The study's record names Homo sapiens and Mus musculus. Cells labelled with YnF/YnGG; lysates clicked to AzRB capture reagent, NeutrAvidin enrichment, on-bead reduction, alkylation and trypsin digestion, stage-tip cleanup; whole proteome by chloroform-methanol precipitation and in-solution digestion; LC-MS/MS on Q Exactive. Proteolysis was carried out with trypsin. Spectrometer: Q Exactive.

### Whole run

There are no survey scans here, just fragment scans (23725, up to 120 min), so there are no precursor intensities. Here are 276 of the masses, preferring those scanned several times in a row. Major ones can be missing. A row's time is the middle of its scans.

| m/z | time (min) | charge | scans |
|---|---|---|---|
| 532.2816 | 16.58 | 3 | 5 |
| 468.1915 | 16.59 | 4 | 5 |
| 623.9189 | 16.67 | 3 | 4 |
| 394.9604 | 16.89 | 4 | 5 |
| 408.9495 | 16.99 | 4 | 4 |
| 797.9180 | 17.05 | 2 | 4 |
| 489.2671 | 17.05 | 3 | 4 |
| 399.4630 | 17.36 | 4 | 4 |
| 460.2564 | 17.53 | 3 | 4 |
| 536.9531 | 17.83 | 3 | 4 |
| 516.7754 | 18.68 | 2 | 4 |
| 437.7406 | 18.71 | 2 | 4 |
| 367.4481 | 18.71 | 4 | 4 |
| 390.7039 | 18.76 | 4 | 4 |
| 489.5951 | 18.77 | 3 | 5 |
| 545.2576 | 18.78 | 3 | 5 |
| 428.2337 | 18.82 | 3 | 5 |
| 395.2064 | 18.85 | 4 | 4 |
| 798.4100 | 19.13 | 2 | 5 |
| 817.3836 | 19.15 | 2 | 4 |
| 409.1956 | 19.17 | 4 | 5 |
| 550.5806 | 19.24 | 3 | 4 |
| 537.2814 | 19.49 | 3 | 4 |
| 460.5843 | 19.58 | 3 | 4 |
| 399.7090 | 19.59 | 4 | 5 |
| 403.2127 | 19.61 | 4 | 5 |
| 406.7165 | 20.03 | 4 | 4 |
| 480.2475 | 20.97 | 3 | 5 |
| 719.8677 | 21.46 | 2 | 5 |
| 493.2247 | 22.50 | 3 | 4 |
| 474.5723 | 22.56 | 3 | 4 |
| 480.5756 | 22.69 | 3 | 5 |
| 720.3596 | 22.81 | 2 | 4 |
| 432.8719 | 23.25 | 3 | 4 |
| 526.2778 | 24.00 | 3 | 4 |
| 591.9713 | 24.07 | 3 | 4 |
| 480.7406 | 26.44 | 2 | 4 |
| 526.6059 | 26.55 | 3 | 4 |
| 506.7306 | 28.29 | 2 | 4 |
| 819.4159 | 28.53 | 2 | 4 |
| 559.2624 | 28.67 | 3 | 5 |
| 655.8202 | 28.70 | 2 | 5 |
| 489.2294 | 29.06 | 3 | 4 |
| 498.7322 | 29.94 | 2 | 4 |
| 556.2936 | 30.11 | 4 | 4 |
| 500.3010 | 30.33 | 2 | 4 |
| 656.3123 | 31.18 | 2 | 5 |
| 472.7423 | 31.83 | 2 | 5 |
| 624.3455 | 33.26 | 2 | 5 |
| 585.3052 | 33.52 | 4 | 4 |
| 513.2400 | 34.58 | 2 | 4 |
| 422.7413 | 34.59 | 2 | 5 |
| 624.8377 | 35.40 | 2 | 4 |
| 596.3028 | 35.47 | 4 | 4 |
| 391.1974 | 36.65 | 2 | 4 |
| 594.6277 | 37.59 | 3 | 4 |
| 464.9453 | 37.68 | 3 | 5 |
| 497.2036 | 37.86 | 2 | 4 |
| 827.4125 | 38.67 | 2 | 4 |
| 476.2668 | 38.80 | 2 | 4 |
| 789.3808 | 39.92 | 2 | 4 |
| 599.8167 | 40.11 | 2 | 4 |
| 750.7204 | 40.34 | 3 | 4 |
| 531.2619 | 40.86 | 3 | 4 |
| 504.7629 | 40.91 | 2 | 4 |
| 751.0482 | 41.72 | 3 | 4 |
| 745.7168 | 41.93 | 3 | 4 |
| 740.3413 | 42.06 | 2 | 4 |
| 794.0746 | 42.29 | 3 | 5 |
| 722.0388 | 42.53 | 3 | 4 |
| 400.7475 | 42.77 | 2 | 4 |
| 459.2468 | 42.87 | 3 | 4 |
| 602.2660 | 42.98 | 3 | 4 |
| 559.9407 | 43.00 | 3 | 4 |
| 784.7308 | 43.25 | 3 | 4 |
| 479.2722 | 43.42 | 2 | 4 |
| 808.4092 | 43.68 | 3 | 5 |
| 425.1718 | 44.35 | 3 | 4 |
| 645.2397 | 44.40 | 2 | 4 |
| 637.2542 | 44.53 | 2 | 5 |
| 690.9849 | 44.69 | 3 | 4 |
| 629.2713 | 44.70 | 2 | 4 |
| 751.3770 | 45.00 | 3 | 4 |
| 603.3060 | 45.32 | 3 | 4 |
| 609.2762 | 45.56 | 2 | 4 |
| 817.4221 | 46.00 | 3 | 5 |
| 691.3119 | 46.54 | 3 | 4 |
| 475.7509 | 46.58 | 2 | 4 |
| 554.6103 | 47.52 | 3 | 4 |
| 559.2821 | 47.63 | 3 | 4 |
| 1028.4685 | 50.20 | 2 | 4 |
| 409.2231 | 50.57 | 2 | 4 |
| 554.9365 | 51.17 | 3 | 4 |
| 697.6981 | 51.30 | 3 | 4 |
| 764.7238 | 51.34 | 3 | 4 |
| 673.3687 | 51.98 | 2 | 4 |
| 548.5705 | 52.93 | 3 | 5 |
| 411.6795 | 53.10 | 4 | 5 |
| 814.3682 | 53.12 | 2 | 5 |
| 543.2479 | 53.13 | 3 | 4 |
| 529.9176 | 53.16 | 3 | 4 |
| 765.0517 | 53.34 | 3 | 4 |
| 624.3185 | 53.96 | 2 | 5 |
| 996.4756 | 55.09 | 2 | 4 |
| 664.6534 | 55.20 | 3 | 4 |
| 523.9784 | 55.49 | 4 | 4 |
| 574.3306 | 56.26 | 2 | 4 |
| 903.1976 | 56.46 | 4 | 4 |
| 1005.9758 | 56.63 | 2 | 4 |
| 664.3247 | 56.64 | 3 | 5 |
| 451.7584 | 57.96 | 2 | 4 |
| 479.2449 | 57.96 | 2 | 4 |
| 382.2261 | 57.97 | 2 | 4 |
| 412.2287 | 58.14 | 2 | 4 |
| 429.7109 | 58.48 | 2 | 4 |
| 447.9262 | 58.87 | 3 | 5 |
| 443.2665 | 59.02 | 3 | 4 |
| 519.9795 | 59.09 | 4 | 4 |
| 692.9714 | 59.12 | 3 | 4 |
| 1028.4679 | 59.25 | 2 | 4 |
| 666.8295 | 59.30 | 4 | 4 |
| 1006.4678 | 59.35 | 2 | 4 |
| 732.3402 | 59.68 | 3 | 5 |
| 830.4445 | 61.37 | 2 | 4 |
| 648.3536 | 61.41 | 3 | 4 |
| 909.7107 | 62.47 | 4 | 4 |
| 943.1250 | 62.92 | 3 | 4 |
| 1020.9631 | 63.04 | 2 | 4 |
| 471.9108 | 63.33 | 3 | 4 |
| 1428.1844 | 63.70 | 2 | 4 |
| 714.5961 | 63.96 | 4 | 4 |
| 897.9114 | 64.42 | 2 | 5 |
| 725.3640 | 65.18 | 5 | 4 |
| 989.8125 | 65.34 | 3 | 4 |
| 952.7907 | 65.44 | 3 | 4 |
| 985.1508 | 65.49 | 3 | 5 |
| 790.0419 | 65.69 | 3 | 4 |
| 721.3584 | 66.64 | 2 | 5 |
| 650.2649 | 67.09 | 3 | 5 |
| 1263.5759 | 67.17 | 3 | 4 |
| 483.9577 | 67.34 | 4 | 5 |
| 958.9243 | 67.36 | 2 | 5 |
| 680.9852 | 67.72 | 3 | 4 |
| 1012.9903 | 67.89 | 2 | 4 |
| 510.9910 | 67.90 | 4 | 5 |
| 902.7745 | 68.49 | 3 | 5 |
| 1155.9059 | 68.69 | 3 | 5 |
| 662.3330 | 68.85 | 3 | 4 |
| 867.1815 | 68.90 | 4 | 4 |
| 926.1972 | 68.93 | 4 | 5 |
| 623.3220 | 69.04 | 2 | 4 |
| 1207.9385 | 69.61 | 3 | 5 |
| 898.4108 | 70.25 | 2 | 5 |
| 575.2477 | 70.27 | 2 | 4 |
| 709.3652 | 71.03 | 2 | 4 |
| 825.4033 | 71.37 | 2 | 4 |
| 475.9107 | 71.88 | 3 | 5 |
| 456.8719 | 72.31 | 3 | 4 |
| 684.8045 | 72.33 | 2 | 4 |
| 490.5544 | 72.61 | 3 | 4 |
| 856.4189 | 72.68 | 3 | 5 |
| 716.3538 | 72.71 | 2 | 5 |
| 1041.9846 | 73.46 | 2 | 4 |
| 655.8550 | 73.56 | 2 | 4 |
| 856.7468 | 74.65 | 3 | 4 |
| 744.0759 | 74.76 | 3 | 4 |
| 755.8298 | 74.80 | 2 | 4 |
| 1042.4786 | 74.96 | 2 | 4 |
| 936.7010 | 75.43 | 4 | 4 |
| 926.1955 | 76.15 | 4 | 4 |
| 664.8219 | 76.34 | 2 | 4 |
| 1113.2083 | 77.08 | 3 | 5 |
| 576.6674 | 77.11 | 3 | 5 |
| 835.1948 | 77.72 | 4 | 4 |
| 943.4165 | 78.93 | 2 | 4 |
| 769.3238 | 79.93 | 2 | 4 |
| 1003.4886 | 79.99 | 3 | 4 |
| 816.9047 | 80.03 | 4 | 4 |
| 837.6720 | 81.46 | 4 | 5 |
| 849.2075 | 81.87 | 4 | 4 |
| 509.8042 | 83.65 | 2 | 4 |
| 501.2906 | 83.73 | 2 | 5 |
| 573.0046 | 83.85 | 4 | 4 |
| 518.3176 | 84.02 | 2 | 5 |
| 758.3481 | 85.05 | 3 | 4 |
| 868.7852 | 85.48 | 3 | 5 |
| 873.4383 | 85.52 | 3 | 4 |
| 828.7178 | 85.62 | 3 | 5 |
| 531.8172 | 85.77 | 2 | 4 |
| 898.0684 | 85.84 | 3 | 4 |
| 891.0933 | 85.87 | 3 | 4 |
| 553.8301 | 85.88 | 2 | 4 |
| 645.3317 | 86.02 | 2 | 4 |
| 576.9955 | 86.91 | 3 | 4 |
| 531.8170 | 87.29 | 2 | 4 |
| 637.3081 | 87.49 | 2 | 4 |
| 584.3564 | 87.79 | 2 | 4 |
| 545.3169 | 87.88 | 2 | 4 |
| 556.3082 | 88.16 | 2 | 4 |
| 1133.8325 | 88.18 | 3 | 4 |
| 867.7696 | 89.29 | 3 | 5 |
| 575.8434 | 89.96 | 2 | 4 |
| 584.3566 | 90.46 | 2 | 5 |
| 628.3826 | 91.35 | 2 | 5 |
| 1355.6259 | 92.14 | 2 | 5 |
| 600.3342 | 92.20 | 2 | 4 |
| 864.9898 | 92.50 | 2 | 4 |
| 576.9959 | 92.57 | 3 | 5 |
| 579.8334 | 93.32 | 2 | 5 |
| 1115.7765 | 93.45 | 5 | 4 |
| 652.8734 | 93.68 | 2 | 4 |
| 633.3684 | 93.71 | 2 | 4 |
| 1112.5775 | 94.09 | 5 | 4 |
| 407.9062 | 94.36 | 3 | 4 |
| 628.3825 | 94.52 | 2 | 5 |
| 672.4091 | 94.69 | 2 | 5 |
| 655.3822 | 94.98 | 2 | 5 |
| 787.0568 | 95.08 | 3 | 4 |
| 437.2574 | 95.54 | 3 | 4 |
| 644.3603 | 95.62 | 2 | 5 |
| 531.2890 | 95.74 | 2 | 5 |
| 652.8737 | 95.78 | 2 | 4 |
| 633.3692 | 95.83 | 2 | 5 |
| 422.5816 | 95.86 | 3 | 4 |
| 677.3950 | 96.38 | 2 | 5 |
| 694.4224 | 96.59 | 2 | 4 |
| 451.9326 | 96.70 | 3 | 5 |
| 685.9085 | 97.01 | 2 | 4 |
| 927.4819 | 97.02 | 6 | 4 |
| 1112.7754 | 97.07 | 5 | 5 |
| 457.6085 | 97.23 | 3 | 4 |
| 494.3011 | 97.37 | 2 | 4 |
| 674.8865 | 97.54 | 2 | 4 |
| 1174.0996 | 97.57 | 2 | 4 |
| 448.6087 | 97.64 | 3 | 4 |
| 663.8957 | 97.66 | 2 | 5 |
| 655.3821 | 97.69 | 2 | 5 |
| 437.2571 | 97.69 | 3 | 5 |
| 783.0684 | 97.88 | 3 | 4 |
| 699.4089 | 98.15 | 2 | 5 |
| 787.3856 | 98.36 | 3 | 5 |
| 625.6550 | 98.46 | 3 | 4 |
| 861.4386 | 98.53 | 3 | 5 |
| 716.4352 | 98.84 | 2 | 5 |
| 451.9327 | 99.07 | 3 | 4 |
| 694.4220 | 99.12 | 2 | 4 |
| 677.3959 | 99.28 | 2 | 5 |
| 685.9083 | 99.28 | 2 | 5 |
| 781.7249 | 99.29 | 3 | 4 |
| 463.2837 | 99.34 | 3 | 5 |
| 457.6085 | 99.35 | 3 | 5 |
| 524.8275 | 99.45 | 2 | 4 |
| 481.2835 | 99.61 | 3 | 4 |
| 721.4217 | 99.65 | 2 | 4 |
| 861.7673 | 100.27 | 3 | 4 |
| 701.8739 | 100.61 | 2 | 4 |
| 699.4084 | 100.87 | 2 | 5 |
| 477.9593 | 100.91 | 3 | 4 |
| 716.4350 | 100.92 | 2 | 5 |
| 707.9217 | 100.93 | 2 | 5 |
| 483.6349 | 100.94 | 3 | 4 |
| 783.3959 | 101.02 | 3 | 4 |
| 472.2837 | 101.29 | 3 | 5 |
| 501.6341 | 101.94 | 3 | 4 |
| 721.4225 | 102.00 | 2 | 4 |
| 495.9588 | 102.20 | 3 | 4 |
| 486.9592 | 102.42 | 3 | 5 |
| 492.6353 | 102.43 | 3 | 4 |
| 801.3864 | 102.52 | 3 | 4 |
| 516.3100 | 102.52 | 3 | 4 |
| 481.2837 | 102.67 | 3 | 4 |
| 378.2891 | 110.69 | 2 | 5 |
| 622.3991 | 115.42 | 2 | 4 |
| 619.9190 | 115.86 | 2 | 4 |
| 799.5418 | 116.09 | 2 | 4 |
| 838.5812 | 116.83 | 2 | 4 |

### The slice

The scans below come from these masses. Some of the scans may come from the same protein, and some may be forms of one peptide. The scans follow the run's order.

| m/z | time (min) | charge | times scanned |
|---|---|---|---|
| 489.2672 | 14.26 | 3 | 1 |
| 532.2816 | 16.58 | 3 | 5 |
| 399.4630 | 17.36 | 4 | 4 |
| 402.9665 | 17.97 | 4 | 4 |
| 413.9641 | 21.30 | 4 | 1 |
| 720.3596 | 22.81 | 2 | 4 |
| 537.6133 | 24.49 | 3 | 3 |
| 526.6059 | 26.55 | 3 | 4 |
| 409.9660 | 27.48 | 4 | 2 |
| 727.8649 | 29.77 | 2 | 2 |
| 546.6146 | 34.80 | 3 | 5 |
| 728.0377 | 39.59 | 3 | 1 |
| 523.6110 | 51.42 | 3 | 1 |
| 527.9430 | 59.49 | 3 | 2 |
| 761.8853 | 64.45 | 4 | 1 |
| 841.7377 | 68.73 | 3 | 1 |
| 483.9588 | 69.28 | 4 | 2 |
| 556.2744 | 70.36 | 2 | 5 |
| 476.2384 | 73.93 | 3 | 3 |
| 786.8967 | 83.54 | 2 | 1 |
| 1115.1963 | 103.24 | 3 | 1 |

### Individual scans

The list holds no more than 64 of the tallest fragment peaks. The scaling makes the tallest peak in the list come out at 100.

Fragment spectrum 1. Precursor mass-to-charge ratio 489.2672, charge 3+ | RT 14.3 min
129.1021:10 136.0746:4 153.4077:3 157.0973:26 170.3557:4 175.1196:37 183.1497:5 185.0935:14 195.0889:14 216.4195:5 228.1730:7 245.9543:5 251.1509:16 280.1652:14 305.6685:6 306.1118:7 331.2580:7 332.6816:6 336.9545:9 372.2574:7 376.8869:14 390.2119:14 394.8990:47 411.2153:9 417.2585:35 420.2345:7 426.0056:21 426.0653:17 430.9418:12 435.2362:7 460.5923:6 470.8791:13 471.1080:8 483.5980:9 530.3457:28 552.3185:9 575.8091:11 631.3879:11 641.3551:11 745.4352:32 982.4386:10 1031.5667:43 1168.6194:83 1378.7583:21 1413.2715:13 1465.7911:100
Interpreted peaks: y1 (175.1196); y3 (417.2585); y4 (530.3457); y5 (631.3879); y6 (745.4352); y9 (1031.5667); y10 (1168.6194); y10^3 (390.2119); y11^2 (641.3551); y12 (1378.7583); b2 (185.0935); b4 (435.2362); y10-H2O^2 (575.8091); b3-H2O (280.1652); a2 (157.0973); precursor-NH3^3 (483.5980); precursor (1465.7911); HG internal (195.0889); LH internal (251.1509)
Leading candidate: SPLHGTQNTINKR, probability 99%
Source protein: Avidin (AVD, P02701, Gallus gallus), a common contaminant

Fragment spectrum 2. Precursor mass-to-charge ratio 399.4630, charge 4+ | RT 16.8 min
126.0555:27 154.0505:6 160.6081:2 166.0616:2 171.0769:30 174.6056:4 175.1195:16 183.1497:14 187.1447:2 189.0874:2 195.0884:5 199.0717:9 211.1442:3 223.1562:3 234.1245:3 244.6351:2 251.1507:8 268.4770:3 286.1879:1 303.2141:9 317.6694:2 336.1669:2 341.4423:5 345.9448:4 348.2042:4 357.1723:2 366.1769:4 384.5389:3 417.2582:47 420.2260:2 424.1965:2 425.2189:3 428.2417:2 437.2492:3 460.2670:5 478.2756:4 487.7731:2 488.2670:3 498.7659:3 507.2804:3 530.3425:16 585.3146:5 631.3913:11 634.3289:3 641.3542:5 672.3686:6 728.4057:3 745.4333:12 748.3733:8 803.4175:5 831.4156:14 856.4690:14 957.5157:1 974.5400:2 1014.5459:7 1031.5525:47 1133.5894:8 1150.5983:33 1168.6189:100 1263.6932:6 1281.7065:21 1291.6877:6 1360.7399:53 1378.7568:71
Relative to scan 1, the neutral mass is about 129.04 Da heavier. Recurring here: scan 1's y3, y4, y5, y6, y9, y10, y11^2 and y12.
Interpreted peaks: y1 (175.1195); y2 (303.2141); y3 (417.2582); y4 (530.3425); y5 (631.3913); y6 (745.4333); y7^2 (437.2492); y8 (974.5400); y8^2 (487.7731); y9 (1031.5525); y10 (1168.6189); y11 (1281.7065); y11^2 (641.3542); y12 (1378.7568); y2-NH3 (286.1879); y6-NH3 (728.4057); y7-NH3 (856.4690); y7-H2O^2 (428.2417); y8-NH3 (957.5157); y9-H2O^2 (507.2804); y11-H2O (1263.6932); y12-H2O (1360.7399); b2-H2O (199.0717); a2 (189.0874); PL-CO internal (183.1497); HG internal (195.0884); PL internal (211.1442); LH-CO internal (223.1562); LH internal (251.1507); PLH internal (348.2042); HGTQ internal (424.1965); PLHGTQ internal (634.3289)
Leading candidate: ESPLHGTQNTINKR, probability 99%
Source protein: Avidin (AVD, P02701, Gallus gallus), a common contaminant

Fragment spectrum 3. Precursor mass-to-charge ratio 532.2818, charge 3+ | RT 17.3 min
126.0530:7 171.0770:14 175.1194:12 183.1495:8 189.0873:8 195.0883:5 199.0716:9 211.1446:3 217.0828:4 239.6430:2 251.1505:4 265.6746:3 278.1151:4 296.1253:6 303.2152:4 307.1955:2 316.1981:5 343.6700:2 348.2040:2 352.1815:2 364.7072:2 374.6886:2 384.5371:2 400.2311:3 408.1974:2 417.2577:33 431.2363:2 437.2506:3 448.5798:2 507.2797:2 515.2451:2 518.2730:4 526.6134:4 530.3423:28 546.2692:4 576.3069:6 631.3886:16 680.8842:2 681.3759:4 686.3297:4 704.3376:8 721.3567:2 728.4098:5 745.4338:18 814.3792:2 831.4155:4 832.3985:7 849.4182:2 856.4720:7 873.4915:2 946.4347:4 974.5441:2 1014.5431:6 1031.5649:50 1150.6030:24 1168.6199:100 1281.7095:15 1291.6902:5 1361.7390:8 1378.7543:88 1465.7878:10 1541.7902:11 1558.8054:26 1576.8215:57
Same neutral mass as scan 2, at another charge and at about the same time. Shared peaks include that scan's y5, y6, y7^2, y8, y9, y10, y11 and y12.
Interpreted peaks: y1 (175.1194); y2 (303.2152); y3 (417.2577); y4 (530.3423); y4^2 (265.6746); y5 (631.3886); y5^2 (316.1981); y6 (745.4338); y7 (873.4915); y7^2 (437.2506); y8 (974.5441); y9 (1031.5649); y10 (1168.6199); y11 (1281.7095); y12 (1378.7543); y13 (1465.7878); b2 (217.0828); y3-NH3 (400.2311); y5-H2O^2 (307.1955); y6-NH3 (728.4098); y6-NH3^2 (364.7072); y7-NH3 (856.4720); y9-NH3 (1014.5431); y9-H2O^2 (507.2797); y10-H2O (1150.6030); y10-NH3^2 (576.3069); y12-NH3 (1361.7390); y12-H2O^2 (680.8842); y12-NH3^2 (681.3759); b2-H2O (199.0716); b3-H2O (296.1253); b5-H2O (546.2692); b7-H2O (704.3376); b8-H2O (832.3985); b9-H2O (946.4347); a2 (189.0873); precursor-NH3^3 (526.6134); PL-CO internal (183.1495); HG internal (195.0883); PL internal (211.1446); LH internal (251.1505); PLH internal (348.2040)
Leading candidate: ESPLHGTQNTINKR, probability 99%
Source protein: Avidin (AVD, P02701, Gallus gallus), a common contaminant

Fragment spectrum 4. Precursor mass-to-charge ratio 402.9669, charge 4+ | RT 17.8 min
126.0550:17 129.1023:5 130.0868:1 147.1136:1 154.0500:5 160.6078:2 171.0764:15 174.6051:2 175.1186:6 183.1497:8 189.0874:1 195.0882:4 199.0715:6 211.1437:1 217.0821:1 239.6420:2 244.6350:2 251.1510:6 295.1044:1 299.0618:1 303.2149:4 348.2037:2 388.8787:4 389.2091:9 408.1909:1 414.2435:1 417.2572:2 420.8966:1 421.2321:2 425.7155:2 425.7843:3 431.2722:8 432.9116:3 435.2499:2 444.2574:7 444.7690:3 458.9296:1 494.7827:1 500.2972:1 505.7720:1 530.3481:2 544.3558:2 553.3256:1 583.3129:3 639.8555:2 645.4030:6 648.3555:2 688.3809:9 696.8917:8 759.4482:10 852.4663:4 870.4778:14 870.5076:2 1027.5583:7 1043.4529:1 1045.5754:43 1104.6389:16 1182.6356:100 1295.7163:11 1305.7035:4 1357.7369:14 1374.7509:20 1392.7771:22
Compared with scan 3, the neutral mass is about 14.01 Da heavier. Recurring here: scan 3's b2 and y1. Moved by the same mass, divided by the ion's charge: that scan's y3 to 431.2722, y4 to 544.3558, y5 to 645.4030, y6 to 759.4482, y7^2 to 444.2574.
Interpreted peaks: y1 (175.1186); y3 (431.2722); y4 (544.3558); y5 (645.4030); y6 (759.4482); y7^2 (444.2574); y8^2 (494.7827); y9 (1045.5754); y10 (1182.6356); y11 (1295.7163); y11^2 (648.3555); y12 (1392.7771); y12^2 (696.8917); b2 (217.0821); y3-NH3 (414.2435); y7-NH3 (870.4778); y7-H2O^2 (435.2499); y9-H2O (1027.5583); y10-NH3^2 (583.3129); y11-NH3^2 (639.8555); y12-H2O (1374.7509); y12-NH3^2 (688.3809); b2-H2O (199.0715); a2 (189.0874); PL-CO internal (183.1497); HG internal (195.0882); PL internal (211.1437); LH internal (251.1510); PLH internal (348.2037)
Leading candidate: ESPLHGTQNTINK(me)R, probability 70%
Source protein: Avidin (AVD, P02701, Gallus gallus), a common contaminant, if the peptide is right

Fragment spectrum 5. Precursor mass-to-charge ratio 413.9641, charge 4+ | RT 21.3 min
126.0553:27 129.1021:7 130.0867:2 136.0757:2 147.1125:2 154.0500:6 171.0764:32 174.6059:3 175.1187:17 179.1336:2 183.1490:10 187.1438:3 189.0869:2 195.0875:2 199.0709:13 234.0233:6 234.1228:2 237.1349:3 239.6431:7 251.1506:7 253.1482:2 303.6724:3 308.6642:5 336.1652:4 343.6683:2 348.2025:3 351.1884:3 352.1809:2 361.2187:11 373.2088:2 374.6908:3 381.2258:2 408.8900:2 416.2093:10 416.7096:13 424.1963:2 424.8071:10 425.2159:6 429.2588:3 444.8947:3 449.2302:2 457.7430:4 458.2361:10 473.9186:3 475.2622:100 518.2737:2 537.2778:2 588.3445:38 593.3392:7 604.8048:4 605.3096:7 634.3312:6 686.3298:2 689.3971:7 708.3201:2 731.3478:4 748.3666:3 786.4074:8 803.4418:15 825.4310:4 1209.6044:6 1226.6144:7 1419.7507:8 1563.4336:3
Compared with scan 3, the neutral mass is about 58.00 Da heavier. Shared peaks include that scan's y1. Shifted by that mass: scan 3's y2 to 361.2187, y3 to 475.2622, y4 to 588.3445, y5 to 689.3971, y6 to 803.4418.
Interpreted peaks: y1 (175.1187); y2 (361.2187); y3 (475.2622); y4 (588.3445); y5 (689.3971); y6 (803.4418); y10 (1226.6144); y3-NH3 (458.2361); y6-NH3 (786.4074); y7-NH3^2 (457.7430); y10-NH3 (1209.6044); y10-H2O^2 (604.8048); y10-NH3^2 (605.3096); y12-NH3 (1419.7507); b2-H2O (199.0709); b13-NH3^2 (731.3478); a2 (189.0869); HG internal (195.0875); LH internal (251.1506); PLH internal (348.2025); HGTQ internal (424.1963); PLHGTQ internal (634.3312)
Leading candidate: ESPLHGTQNTINK(cm)R, probability 75%
Source protein: Avidin (AVD, P02701, Gallus gallus), a common contaminant, if the peptide is right

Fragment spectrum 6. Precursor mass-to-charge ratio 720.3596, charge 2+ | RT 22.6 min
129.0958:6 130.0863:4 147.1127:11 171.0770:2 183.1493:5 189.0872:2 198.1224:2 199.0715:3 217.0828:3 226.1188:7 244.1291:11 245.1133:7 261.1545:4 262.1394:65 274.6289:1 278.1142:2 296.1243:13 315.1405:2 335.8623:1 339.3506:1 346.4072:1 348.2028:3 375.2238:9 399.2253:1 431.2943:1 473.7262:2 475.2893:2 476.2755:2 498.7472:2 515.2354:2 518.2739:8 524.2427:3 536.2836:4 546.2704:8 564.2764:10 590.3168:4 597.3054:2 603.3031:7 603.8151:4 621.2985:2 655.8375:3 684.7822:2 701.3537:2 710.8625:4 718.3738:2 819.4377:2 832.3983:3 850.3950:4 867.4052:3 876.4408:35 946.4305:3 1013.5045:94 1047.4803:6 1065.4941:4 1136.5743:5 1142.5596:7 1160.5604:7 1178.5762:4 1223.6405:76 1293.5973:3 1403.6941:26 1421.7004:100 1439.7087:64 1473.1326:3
Compared with scan 2, the neutral mass is about 155.12 Da lighter. Shifted by that mass: that scan's y3 to 262.1394 (y2 here), y4 to 375.2238 (y3 here), y5 to 476.2755 (y4 here), y6 to 590.3168 (y5 here), y9 to 876.4408 (y8 here).
Interpreted peaks: y1 (147.1127); y2 (262.1394); y3 (375.2238); y4 (476.2755); y5 (590.3168); y6 (718.3738); y8 (876.4408); y9 (1013.5045); y11 (1223.6405); y12^2 (655.8375); b2 (217.0828); b5 (564.2764); b6 (621.2985); b8 (850.3950); b10 (1065.4941); b11 (1178.5762); b12 (1293.5973); y1-NH3 (130.0863); y2-H2O (244.1291); y2-NH3 (245.1133); y6-NH3 (701.3537); y9-NH3^2 (498.7472); y11-NH3^2 (603.8151); b2-H2O (199.0715); b3-H2O (296.1243); b5-H2O (546.2704); b8-H2O (832.3983); b9-H2O (946.4305); b9-H2O^2 (473.7262); b10-H2O (1047.4803); b10-H2O^2 (524.2427); b11-H2O (1160.5604); a2 (189.0872); a5 (536.2836); precursor (1439.7087); PLH internal (348.2028)
Leading candidate: ESPLHGTQNTIN(deam)K, probability 99%
Source protein: Avidin (AVD, P02701, Gallus gallus), a common contaminant

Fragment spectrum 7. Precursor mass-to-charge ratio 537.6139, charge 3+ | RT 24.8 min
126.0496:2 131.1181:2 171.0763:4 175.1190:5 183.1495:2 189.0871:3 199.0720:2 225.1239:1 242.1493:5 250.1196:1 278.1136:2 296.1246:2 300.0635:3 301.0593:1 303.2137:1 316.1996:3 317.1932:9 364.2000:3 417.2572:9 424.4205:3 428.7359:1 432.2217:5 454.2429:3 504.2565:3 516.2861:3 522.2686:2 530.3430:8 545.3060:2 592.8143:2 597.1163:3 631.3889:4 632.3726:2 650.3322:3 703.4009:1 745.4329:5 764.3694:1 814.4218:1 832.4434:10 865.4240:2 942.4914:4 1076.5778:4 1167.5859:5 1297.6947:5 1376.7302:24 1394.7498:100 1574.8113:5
Relative to scan 3, the neutral mass is about 16.00 Da heavier. The peaks in common include scan 3's y1, y2, y3, y4, y5, y5^2 and y6. Moved by the same mass: that scan's y11 to 1297.6947, y12 to 1394.7498.
Interpreted peaks: y1 (175.1190); y2 (303.2137); y3 (417.2572); y4 (530.3430); y5 (631.3889); y5^2 (316.1996); y6 (745.4329); y9^2 (516.2861); y10^2 (592.8143); y11 (1297.6947); y12 (1394.7498); y7-NH3^2 (428.7359); y10-NH3 (1167.5859); y12-H2O (1376.7302); b2-H2O (199.0720); b3-H2O (296.1246); a2 (189.0871); PLH(ox) internal (364.2000); PLH(ox)GT internal (522.2686)
Leading candidate: ESPLH(ox)GTQNTINKR, probability 90%
Source protein: Avidin (AVD, P02701, Gallus gallus), a common contaminant

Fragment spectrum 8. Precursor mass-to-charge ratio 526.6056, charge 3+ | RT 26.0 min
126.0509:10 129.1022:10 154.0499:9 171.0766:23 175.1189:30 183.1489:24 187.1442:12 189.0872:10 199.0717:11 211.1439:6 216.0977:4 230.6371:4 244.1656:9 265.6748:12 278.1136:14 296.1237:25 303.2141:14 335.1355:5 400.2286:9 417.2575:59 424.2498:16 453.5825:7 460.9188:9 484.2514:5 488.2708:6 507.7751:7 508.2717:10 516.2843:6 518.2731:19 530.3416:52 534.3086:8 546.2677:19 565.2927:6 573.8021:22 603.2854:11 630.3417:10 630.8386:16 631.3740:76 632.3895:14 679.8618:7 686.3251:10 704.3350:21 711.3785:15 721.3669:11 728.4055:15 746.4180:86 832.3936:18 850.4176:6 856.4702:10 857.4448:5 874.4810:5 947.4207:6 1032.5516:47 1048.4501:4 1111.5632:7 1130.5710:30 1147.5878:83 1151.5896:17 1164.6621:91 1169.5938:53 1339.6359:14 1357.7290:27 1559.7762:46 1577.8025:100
Relative to scan 2, this peptide measures about 17.03 Da lighter. Recurring here: that scan's y1, y2, y3 and y4. Moved by the same mass: that scan's y6 to 728.4055, y10 to 1151.5896.
Interpreted peaks: y1 (175.1189); y2 (303.2141); y3 (417.2575); y4 (530.3416); y4^2 (265.6748); y6 (728.4055); y7 (856.4702); y9^2 (507.7751); y10 (1151.5896); b9 (947.4207); y3-NH3 (400.2286); y6-NH3 (711.3785); b2-H2O (199.0717); b3-H2O (296.1237); b5-H2O (546.2677); b6-H2O (603.2854); b7-H2O (704.3350); b8-H2O (832.3936); a2 (189.0872); precursor (1577.8025)
Leading candidate: ESPLHGTQN(-nh3)TINKR, probability 75%
Source protein: Avidin (AVD, P02701, Gallus gallus), a common contaminant, if the peptide is right

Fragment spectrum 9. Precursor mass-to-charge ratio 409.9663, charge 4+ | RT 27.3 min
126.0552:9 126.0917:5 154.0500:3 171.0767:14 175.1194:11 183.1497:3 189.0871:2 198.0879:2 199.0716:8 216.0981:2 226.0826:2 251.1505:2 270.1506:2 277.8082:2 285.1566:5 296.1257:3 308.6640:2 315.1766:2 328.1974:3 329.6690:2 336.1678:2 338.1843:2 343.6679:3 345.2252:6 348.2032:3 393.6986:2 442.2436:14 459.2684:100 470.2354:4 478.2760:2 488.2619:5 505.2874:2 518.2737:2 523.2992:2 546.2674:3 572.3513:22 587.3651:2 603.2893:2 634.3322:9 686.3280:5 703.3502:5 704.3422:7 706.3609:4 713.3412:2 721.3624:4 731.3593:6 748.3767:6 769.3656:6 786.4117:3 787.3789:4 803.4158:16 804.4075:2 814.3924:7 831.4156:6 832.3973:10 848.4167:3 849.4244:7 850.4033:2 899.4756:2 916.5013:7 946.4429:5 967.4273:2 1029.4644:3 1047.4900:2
Interpreted peaks: y1 (175.1194); y2 (345.2252); y3 (459.2684); y4 (572.3513); b8 (850.4033); y2-NH3 (328.1974); y3-NH3 (442.2436); b2-H2O (199.0716); b3-H2O (296.1257); b5-H2O (546.2674); b6-H2O (603.2893); b7-H2O (704.3422); b8-H2O (832.3973); b9-H2O (946.4429); b10-H2O (1047.4900); a2 (189.0871); NT-H2O internal (198.0879); NT internal (216.0981); LH internal (251.1505); NK(ac) internal (285.1566); PLH internal (348.2032); PLHGTQ internal (634.3322); immonium K(ac)-NH3 (126.0917)
Leading candidate: ESPLHGTQNTINK(ac)R, probability 40%
Source protein: Avidin (AVD, P02701, Gallus gallus), a common contaminant, if the peptide is right

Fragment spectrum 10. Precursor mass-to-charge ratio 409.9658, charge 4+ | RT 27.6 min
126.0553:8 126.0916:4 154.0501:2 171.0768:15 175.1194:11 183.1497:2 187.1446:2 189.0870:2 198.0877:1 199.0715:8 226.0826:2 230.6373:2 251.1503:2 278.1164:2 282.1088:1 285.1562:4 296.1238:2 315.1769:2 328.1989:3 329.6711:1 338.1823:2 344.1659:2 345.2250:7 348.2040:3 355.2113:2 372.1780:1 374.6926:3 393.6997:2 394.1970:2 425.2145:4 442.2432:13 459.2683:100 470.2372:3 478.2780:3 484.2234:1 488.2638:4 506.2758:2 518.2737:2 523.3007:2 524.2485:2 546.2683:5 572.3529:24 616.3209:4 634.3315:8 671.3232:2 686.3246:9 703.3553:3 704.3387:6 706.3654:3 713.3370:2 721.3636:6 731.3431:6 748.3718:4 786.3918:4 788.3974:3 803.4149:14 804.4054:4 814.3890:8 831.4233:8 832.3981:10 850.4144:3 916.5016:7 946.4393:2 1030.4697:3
Interpreted peaks: y1 (175.1194); y2 (345.2250); y3 (459.2683); y4 (572.3529); b8 (850.4144); y2-NH3 (328.1989); y3-NH3 (442.2432); b2-H2O (199.0715); b3-H2O (296.1238); b5-H2O (546.2683); b7-H2O (704.3387); b8-H2O (832.3981); b9-H2O (946.4393); b10-H2O^2 (524.2485); a2 (189.0870); LH internal (251.1503); NK(ac) internal (285.1562); PLH internal (348.2040); PLHGT internal (506.2758); PLHGTQ internal (634.3315); immonium K(ac)-NH3 (126.0916)
Leading candidate: ESPLHGTQNTINK(ac)R, probability 40%
Source protein: Avidin (AVD, P02701, Gallus gallus), a common contaminant, if the peptide is right

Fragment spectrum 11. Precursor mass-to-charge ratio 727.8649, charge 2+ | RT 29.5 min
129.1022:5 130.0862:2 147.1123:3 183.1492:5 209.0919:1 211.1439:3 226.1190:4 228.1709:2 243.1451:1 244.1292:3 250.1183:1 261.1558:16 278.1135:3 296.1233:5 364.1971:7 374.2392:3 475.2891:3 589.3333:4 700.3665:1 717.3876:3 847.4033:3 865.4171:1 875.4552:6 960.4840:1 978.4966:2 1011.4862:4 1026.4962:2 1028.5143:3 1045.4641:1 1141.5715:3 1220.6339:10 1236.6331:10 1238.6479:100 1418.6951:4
Compared with scan 7, the neutral mass is about 156.10 Da lighter. Moved by the same mass: that scan's y2 to 147.1123 (y1 here), y3 to 261.1558 (y2 here), y4 to 374.2392 (y3 here), y5 to 475.2891 (y4 here), y6 to 589.3333 (y5 here).
Interpreted peaks: y1 (147.1123); y2 (261.1558); y3 (374.2392); y4 (475.2891); y5 (589.3333); y6 (717.3876); y8 (875.4552); y9 (1028.5143); y11 (1238.6479); y1-H2O (129.1022); y1-NH3 (130.0862); y2-H2O (243.1451); y2-NH3 (244.1292); y6-NH3 (700.3665); y9-NH3 (1011.4862); y11-H2O (1220.6339); b3-H2O (296.1233); PL-CO internal (183.1492); PL internal (211.1439); PLH(ox) internal (364.1971)
Leading candidate: ESPLH(ox)GTQNTINK, probability 75%
Source protein: Avidin (AVD, P02701, Gallus gallus), a common contaminant, if the peptide is right

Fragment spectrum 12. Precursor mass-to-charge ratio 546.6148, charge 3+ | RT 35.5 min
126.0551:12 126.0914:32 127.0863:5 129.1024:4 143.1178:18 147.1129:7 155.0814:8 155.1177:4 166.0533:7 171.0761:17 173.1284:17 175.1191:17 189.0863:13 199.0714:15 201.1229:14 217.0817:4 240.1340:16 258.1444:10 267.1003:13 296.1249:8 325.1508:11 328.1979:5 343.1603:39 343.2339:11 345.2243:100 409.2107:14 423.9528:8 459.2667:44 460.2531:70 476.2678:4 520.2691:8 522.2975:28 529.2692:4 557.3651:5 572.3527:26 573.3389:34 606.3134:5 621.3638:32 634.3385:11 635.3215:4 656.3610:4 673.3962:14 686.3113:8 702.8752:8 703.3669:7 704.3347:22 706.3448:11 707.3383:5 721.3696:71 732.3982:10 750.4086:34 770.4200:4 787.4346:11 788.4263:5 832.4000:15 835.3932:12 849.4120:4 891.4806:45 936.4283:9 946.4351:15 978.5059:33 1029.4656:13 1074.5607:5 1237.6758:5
Interpreted peaks: y1 (175.1191); y4 (573.3389); y6 (788.4263); y9 (1074.5607); y10^2 (606.3134); b2 (217.0817); y6-H2O (770.4200); y9-NH3^2 (529.2692); y12-NH3^2 (702.8752); b2-H2O (199.0714); b3-H2O (296.1249); b4-H2O (409.2107); b7-H2O (704.3347); b8-H2O (832.4000); b9-H2O (946.4351); a2 (189.0863)
Leading candidate: ESPLHGTQNTINK(carb)R, probability 40%
Source protein: Avidin (AVD, P02701, Gallus gallus), a common contaminant, if the peptide is right

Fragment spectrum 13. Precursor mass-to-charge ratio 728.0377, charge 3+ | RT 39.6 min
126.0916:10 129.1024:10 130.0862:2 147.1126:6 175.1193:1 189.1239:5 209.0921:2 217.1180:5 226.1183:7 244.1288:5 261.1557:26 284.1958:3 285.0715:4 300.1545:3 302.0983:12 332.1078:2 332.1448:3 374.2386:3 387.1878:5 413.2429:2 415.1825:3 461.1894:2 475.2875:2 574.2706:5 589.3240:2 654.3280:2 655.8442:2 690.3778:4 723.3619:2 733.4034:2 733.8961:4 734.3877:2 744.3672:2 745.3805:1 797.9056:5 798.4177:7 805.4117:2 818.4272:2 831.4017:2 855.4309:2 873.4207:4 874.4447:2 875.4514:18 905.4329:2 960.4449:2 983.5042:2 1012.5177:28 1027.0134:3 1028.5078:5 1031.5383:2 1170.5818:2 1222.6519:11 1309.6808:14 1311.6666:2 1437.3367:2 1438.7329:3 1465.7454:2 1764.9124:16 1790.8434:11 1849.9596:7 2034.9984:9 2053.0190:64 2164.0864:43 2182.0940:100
Interpreted peaks: y1 (147.1126); y2 (261.1557); y3 (374.2386); y4 (475.2875); y5 (589.3240); y7 (818.4272); y8 (875.4514); y9 (1012.5177); y11 (1222.6519); y12 (1309.6808); y13 (1438.7329); b8 (873.4207); b9 (960.4449); b11 (1170.5818); b12^2 (654.3280); b14 (1465.7454); y1-H2O (129.1024); y1-NH3 (130.0862); y2-NH3 (244.1288); b8-H2O (855.4309); b17-H2O (1790.8434); precursor (2182.0940)
Leading candidate: ATSNEIKESPLHGTQNTINK, probability 90%
Source protein: Avidin (AVD, P02701, Gallus gallus), a common contaminant

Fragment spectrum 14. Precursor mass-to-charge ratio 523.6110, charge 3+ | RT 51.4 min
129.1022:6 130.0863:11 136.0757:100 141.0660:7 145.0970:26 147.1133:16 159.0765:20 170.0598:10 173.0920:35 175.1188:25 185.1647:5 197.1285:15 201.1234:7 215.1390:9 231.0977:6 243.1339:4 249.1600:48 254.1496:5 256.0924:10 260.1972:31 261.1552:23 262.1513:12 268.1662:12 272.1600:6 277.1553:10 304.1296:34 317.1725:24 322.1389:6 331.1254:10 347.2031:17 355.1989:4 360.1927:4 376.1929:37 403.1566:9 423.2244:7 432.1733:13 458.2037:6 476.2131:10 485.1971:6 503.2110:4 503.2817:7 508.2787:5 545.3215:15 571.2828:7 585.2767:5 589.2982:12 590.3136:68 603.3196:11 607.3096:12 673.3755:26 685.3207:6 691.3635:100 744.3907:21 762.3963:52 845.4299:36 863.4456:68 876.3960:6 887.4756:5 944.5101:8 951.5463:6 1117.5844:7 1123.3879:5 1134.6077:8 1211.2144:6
Interpreted peaks: y1 (147.1133); y2 (260.1972); y4 (503.2817); y5 (590.3136); y6 (691.3635); y7 (762.3963); y8 (863.4456); y11 (1134.6077); b2 (159.0765); b3 (322.1389); b6 (607.3096); y1-H2O (129.1022); y1-NH3 (130.0863); y7-H2O (744.3907); y8-H2O (845.4299); y8-H2O^2 (423.2244); y9-H2O (944.5101); y10-H2O^2 (508.2787); y11-NH3 (1117.5844); b2-H2O (141.0660); b3-H2O (304.1296); b6-H2O (589.2982); TA-CO internal (145.0970); TA internal (173.0920); IT-H2O internal (197.1285); VT internal (201.1234); IT internal (215.1390); EI internal (243.1339); YI-CO internal (249.1600); TAV-H2O internal (254.1496); TAV internal (272.1600); YI internal (277.1553); SNE internal (331.1254); TSNE internal (432.1733); immonium Y (136.0757)
Leading candidate: GTYITAVTATSNEIK, probability 99%
Source protein: Avidin (AVD, P02701, Gallus gallus), a common contaminant

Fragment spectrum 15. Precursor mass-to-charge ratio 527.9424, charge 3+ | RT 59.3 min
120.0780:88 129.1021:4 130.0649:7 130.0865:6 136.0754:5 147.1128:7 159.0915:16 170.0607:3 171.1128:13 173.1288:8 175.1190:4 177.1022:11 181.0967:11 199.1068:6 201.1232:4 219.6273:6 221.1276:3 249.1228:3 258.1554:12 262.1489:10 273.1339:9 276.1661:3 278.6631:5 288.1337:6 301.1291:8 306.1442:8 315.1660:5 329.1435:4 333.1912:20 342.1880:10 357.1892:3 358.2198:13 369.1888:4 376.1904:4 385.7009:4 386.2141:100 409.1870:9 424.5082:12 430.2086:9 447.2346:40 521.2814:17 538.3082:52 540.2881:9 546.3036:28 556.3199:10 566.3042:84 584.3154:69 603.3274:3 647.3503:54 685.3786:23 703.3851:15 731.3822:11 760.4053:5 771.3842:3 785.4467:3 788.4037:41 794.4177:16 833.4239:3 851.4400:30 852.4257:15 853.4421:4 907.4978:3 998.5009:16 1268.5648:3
Interpreted peaks: y1 (147.1128); y2 (333.1912); y3 (447.2346); y4 (546.3036); y5 (647.3503); y6 (794.4177); y7 (851.4400); y8 (998.5009); b2 (258.1554); b3 (386.2141); b5 (584.3154); b6 (731.3822); b7 (788.4037); y1-H2O (129.1021); y1-NH3 (130.0865); y3-NH3 (430.2086); y7-H2O (833.4239); b3-NH3 (369.1888); b5-H2O (566.3042); b6-H2O^2 (357.1892); b7-NH3 (771.3842); b7-H2O^2 (385.7009); a3 (358.2198); a5 (556.3199); a6 (703.3851); a7 (760.4053); PT-CO internal (171.1128); TV-CO internal (173.1288); PT-H2O internal (181.0967); PT internal (199.1068); TV internal (201.1232); TF-CO internal (221.1276); TF internal (249.1228); NW-CO internal (273.1339); TFG-H2O internal (288.1337); NW internal (301.1291); TFG internal (306.1442); TVN internal (315.1660); immonium W (159.0915)
Leading candidate: RTQPTFGFTVNWK, probability 99%
Source protein: Avidin (AVD, P02701, Gallus gallus), a common contaminant

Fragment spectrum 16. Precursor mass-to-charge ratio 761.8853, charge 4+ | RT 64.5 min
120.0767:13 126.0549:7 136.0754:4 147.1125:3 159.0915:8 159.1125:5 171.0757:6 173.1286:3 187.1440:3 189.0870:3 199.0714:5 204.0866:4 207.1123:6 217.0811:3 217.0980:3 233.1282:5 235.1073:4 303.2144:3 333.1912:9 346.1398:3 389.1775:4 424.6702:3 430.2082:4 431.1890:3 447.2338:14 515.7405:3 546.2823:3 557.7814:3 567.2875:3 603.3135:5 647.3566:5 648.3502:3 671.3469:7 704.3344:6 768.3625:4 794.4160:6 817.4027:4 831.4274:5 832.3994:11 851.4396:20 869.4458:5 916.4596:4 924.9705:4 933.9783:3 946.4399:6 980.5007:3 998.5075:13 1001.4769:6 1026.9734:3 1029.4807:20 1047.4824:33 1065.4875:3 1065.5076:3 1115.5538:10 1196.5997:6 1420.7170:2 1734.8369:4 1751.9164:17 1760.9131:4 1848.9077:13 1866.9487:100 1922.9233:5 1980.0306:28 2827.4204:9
Interpreted peaks: y1 (147.1125); y2 (333.1912); y3 (447.2338); y5 (647.3566); y6 (794.4160); y7 (851.4396); y8 (998.5075); y10 (1196.5997); y15 (1866.9487); y15^2 (933.9783); y16 (1980.0306); b2 (217.0811); b10 (1065.4875); b16 (1848.9077); b16^2 (924.9705); y3-NH3 (430.2082); y8-H2O (980.5007); b2-H2O (199.0714); b7-H2O (704.3344); b8-H2O (832.3994); b9-H2O (946.4399); b10-H2O (1047.4824); b16-NH3^2 (916.4596); a2 (189.0870); immonium W (159.0915)
Leading candidate: ESPLHGTQNTINK(carb)RTQPTFGFTVNWK, probability 40%
Source protein: Avidin (AVD, P02701, Gallus gallus), a common contaminant, if the peptide is right

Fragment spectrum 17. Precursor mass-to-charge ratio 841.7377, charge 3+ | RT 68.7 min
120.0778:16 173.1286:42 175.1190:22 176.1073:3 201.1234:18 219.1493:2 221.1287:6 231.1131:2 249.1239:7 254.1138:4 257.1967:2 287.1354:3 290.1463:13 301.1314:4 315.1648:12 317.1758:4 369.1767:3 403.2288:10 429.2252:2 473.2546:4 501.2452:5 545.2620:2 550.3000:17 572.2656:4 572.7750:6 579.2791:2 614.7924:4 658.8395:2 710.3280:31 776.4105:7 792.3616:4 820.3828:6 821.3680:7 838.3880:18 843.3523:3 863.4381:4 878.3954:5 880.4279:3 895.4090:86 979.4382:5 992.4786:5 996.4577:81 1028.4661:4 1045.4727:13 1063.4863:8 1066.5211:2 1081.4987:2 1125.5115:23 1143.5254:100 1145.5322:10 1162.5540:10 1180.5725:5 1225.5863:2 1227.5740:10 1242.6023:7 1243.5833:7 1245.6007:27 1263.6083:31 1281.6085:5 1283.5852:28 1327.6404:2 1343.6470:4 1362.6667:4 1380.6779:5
Interpreted peaks: y1 (175.1190); y2 (290.1463); y3 (403.2288); y4 (550.3000); y5 (710.3280); y6 (838.3880); y7 (895.4090); y8 (996.4577); y9 (1143.5254); y9^2 (572.2656); y10 (1242.6023); y11 (1343.6470); b2 (201.1234); b3 (315.1648); b4 (501.2452); b6 (776.4105); b7 (863.4381); b8 (992.4786); b10 (1180.5725); b11 (1281.6085); b12 (1380.6779); y6-H2O (820.3828); y6-NH3 (821.3680); y8-NH3 (979.4382); y9-H2O (1125.5115); b10-H2O (1162.5540); b11-H2O (1263.6083); b12-H2O (1362.6667); a2 (173.1286); FT-CO internal (221.1287); FT-H2O internal (231.1131); FT internal (249.1239); TGQ internal (287.1354); NW internal (301.1314); NWK internal (429.2252)
Leading candidate: TVNWKFSESTTVFTGQC(cam)FIDR, probability 99%
Source protein: Avidin (AVD, P02701, Gallus gallus), a common contaminant

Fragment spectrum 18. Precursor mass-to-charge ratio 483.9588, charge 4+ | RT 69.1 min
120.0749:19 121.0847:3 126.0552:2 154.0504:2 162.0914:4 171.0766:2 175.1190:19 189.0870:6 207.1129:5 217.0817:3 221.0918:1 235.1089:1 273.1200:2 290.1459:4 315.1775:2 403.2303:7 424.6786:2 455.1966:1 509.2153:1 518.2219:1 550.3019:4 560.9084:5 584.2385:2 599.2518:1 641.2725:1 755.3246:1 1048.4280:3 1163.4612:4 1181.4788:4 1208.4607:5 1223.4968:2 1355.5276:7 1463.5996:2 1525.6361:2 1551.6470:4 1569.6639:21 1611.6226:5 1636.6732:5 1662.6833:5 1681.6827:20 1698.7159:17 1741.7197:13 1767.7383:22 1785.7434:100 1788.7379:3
Interpreted peaks: no ion series assigned
Leading candidate: not identified

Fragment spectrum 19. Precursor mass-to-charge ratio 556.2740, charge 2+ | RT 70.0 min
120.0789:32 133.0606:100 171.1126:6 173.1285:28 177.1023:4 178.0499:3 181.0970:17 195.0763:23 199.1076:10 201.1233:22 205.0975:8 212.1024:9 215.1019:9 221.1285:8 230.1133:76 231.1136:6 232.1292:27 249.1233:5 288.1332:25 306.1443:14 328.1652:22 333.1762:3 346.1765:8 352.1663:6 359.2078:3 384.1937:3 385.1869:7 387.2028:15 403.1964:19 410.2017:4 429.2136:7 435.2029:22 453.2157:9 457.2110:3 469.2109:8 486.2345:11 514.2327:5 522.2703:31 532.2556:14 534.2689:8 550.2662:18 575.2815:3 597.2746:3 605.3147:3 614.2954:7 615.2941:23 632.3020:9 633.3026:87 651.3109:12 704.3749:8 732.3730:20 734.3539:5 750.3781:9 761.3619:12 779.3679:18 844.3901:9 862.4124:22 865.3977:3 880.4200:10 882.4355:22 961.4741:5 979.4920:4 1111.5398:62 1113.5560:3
Interpreted peaks: y1 (133.0606); y2 (232.1292); y3 (333.1762); y8 (882.4355); b2 (230.1133); b5 (575.2815); b6 (632.3020); b7 (779.3679); b8 (880.4200); b9 (979.4920); y2-NH3 (215.1019); b2-H2O (212.1024); b4-H2O (410.2017); b6-H2O (614.2954); b7-H2O (761.3619); b8-H2O (862.4124); b9-H2O (961.4741); precursor (1111.5398); TFG-H2O internal (288.1332); TFG internal (306.1443); PTF-H2O internal (328.1652); PTF internal (346.1765); FGF internal (352.1663); PTFG internal (403.1964); TFGF internal (453.2157); PTFGF internal (550.2662); PTFGFT internal (651.3109); immonium F (120.0789)
Leading candidate: TQPTFGFTVN, probability 99%
Source protein: Avidin (AVD, P02701, Gallus gallus), a common contaminant

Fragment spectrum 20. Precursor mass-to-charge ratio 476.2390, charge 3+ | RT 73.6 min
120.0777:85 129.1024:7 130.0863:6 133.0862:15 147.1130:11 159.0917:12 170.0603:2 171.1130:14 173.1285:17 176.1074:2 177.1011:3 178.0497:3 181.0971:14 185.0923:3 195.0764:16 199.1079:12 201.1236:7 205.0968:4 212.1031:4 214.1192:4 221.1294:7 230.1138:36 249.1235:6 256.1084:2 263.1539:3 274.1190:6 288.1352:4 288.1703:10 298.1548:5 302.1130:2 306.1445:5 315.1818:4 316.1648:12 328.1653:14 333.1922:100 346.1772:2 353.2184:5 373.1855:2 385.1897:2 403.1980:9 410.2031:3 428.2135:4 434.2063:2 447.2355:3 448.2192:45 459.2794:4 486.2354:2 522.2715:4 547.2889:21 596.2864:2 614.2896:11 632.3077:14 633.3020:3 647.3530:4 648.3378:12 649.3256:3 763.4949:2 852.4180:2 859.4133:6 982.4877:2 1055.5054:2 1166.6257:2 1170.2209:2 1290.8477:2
Relative to scan 19, the neutral mass is about 315.16 Da heavier. Recurring here: scan 19's b2 and b6. Shifted by that mass: that scan's y1 to 448.2192 (y3 here), y2 to 547.2889 (y4 here), y3 to 648.3378 (y5 here).
Interpreted peaks: y1 (147.1130); y2 (333.1922); y3 (448.2192); y4 (547.2889); y5 (648.3378); y7 (852.4180); b2 (230.1138); b4 (428.2135); b6 (632.3077); y1-H2O (129.1024); y1-NH3 (130.0863); y2-H2O (315.1818); y2-NH3 (316.1648); b2-H2O (212.1031); b4-H2O (410.2031); b6-H2O (614.2896); PT-CO internal (171.1130); TV-CO internal (173.1285); FG-CO internal (177.1011); PT-H2O internal (181.0971); PT internal (199.1079); TV internal (201.1236); FG internal (205.0968); TF-CO internal (221.1294); TF internal (249.1235); N(deam)W-CO internal (274.1190); TFG-H2O internal (288.1352); N(deam)W internal (302.1130); TFG internal (306.1445); PTF-H2O internal (328.1653); PTF internal (346.1772); PTFG internal (403.1980); immonium W (159.0917)
Leading candidate: TQPTFGFTVN(deam)WK, probability 99%
Source protein: Avidin (AVD, P02701, Gallus gallus), a common contaminant

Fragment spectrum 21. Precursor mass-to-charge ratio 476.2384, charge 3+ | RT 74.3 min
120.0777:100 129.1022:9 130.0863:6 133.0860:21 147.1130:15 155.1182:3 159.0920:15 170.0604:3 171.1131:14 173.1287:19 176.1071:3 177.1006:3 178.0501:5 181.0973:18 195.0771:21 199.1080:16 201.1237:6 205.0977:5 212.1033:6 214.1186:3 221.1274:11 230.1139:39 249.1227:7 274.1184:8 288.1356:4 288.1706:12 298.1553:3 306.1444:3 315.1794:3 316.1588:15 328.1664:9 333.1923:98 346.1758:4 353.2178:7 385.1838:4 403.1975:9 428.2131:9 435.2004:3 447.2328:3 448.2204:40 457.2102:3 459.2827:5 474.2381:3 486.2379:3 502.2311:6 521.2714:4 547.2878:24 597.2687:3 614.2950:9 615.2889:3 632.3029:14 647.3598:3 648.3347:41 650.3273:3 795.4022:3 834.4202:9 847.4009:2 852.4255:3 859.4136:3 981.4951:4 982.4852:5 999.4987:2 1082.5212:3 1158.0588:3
The same precursor as scan 20. Recurring here: that scan's b4, b6, y1, y2, y3, y4, y5 and y7.
Interpreted peaks: y1 (147.1130); y2 (333.1923); y3 (448.2204); y4 (547.2878); y5 (648.3347); y6 (795.4022); y7 (852.4255); y8 (999.4987); b2 (230.1139); b4 (428.2131); b6 (632.3029); y1-H2O (129.1022); y1-NH3 (130.0863); y2-H2O (315.1794); y5-NH3^2 (316.1588); y7-H2O (834.4202); y9-H2O (1082.5212); b2-H2O (212.1033); b6-H2O (614.2950); PT-CO internal (171.1131); TV-CO internal (173.1287); FG-CO internal (177.1006); PT-H2O internal (181.0973); PT internal (199.1080); TV internal (201.1237); FG internal (205.0977); TF-CO internal (221.1274); TF internal (249.1227); TFG-H2O internal (288.1356); TFG internal (306.1444); PTF-H2O internal (328.1664); PTF internal (346.1758); PTFG internal (403.1975); QPTF internal (474.2381); TVN(deam)W internal (502.2311); immonium W (159.0920)
Leading candidate: TQPTFGFTVN(deam)WK, probability 99%
Source protein: Avidin (AVD, P02701, Gallus gallus), a common contaminant

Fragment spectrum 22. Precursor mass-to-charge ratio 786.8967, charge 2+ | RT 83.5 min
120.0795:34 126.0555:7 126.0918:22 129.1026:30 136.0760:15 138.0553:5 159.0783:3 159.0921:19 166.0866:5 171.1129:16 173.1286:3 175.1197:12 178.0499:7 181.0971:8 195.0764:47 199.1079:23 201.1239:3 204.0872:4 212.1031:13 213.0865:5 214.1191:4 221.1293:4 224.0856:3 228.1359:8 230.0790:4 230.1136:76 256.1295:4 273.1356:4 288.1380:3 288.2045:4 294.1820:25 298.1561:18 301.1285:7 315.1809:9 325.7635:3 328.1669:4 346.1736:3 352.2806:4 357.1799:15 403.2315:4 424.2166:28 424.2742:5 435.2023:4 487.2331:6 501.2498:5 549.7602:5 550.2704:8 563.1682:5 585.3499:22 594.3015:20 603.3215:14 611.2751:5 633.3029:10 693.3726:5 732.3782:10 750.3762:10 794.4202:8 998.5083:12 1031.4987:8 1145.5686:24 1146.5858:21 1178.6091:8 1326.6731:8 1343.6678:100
Against scan 19, this peptide measures about 461.25 Da heavier. Recurring here: that scan's b2. Moved by the same mass: scan 19's y1 to 594.3015 (y4 here), y2 to 693.3726 (y5 here), y3 to 794.4202 (y6 here), y8 to 1343.6678 (y11 here).
Interpreted peaks: y1 (166.0866); y2 (294.1820); y4 (594.3015); y5 (693.3726); y6 (794.4202); y8 (998.5083); y9 (1145.5686); y11 (1343.6678); b2 (230.1136); b2-H2O (212.1031); b2-NH3 (213.0865); PT-CO internal (171.1129); TV-CO internal (173.1286); PT-H2O internal (181.0971); PT internal (199.1079); TV internal (201.1239); VN internal (214.1191); NW-CO internal (273.1356); NW internal (301.1285); WK internal (315.1809); PTF-H2O internal (328.1669); PTF internal (346.1736); immonium F (120.0795); immonium W (159.0921)
Leading candidate: TQPTFGFTVNWKF, probability 99%
Source protein: Avidin (AVD, P02701, Gallus gallus), a common contaminant

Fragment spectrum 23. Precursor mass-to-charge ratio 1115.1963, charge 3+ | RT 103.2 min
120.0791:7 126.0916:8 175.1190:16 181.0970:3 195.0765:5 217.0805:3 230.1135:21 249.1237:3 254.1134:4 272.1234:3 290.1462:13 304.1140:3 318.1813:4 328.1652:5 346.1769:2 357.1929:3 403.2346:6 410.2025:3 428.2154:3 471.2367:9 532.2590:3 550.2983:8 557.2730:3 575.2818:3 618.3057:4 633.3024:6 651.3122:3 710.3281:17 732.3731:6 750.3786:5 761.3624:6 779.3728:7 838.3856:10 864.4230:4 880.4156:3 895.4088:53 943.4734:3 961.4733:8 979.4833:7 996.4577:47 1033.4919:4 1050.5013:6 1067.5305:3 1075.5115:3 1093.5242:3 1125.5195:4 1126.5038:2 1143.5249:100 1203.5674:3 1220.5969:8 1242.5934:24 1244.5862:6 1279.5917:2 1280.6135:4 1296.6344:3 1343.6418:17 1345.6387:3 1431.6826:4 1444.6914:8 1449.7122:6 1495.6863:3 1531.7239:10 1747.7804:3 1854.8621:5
Interpreted peaks: no ion series assigned
Leading candidate: no reliable match

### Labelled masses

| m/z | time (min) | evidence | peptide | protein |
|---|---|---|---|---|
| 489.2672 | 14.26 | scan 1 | SPLHGTQNTINKR | AVD of Gallus gallus, a contaminant |
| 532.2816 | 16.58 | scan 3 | ESPLHGTQNTINKR | AVD of Gallus gallus, a contaminant |
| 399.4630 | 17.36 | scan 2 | ESPLHGTQNTINKR | AVD of Gallus gallus, a contaminant |
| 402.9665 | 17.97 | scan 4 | ESPLHGTQNTINK(me)R (uncertain) | AVD of Gallus gallus, a contaminant, if the peptide is right |
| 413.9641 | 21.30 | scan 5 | ESPLHGTQNTINK(cm)R (uncertain) | AVD of Gallus gallus, a contaminant, if the peptide is right |
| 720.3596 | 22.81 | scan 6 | ESPLHGTQNTIN(deam)K | AVD of Gallus gallus, a contaminant |
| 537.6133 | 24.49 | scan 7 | ESPLH(ox)GTQNTINKR | AVD of Gallus gallus, a contaminant |
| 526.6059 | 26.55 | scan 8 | ESPLHGTQN(-nh3)TINKR (uncertain) | AVD of Gallus gallus, a contaminant, if the peptide is right |
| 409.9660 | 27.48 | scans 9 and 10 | ESPLHGTQNTINK(ac)R (only a guess) | AVD of Gallus gallus, a contaminant, if the peptide is right |
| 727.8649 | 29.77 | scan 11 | ESPLH(ox)GTQNTINK (uncertain) | AVD of Gallus gallus, a contaminant, if the peptide is right |
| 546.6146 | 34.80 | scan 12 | ESPLHGTQNTINK(carb)R (only a guess) | AVD of Gallus gallus, a contaminant, if the peptide is right |
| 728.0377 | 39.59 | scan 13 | ATSNEIKESPLHGTQNTINK | AVD of Gallus gallus, a contaminant |
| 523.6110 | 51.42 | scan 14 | GTYITAVTATSNEIK | AVD of Gallus gallus, a contaminant |
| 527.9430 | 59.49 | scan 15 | RTQPTFGFTVNWK | AVD of Gallus gallus, a contaminant |
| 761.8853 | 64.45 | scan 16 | ESPLHGTQNTINK(carb)RTQPTFGFTVNWK (only a guess) | AVD of Gallus gallus, a contaminant, if the peptide is right |
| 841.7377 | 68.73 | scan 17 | TVNWKFSESTTVFTGQC(cam)FIDR | AVD of Gallus gallus, a contaminant |
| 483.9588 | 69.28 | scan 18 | not assigned | - |
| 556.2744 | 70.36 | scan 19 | TQPTFGFTVN | AVD of Gallus gallus, a contaminant |
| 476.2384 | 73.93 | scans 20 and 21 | TQPTFGFTVN(deam)WK | AVD of Gallus gallus, a contaminant |
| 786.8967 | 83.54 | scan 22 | TQPTFGFTVNWKF | AVD of Gallus gallus, a contaminant |
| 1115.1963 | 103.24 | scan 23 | not assigned | - |

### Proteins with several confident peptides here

- Scans 1, 2, 3, 6, 7, 13, 14, 15, 17, 19, 20, 21 and 22: 10 peptides of Avidin (AVD, P02701, Gallus gallus), a common contaminant. These scans cover residues 55-111 of its 152 residues. Scans 4, 5, 8, 9, 10, 11, 12 and 16 may belong here too.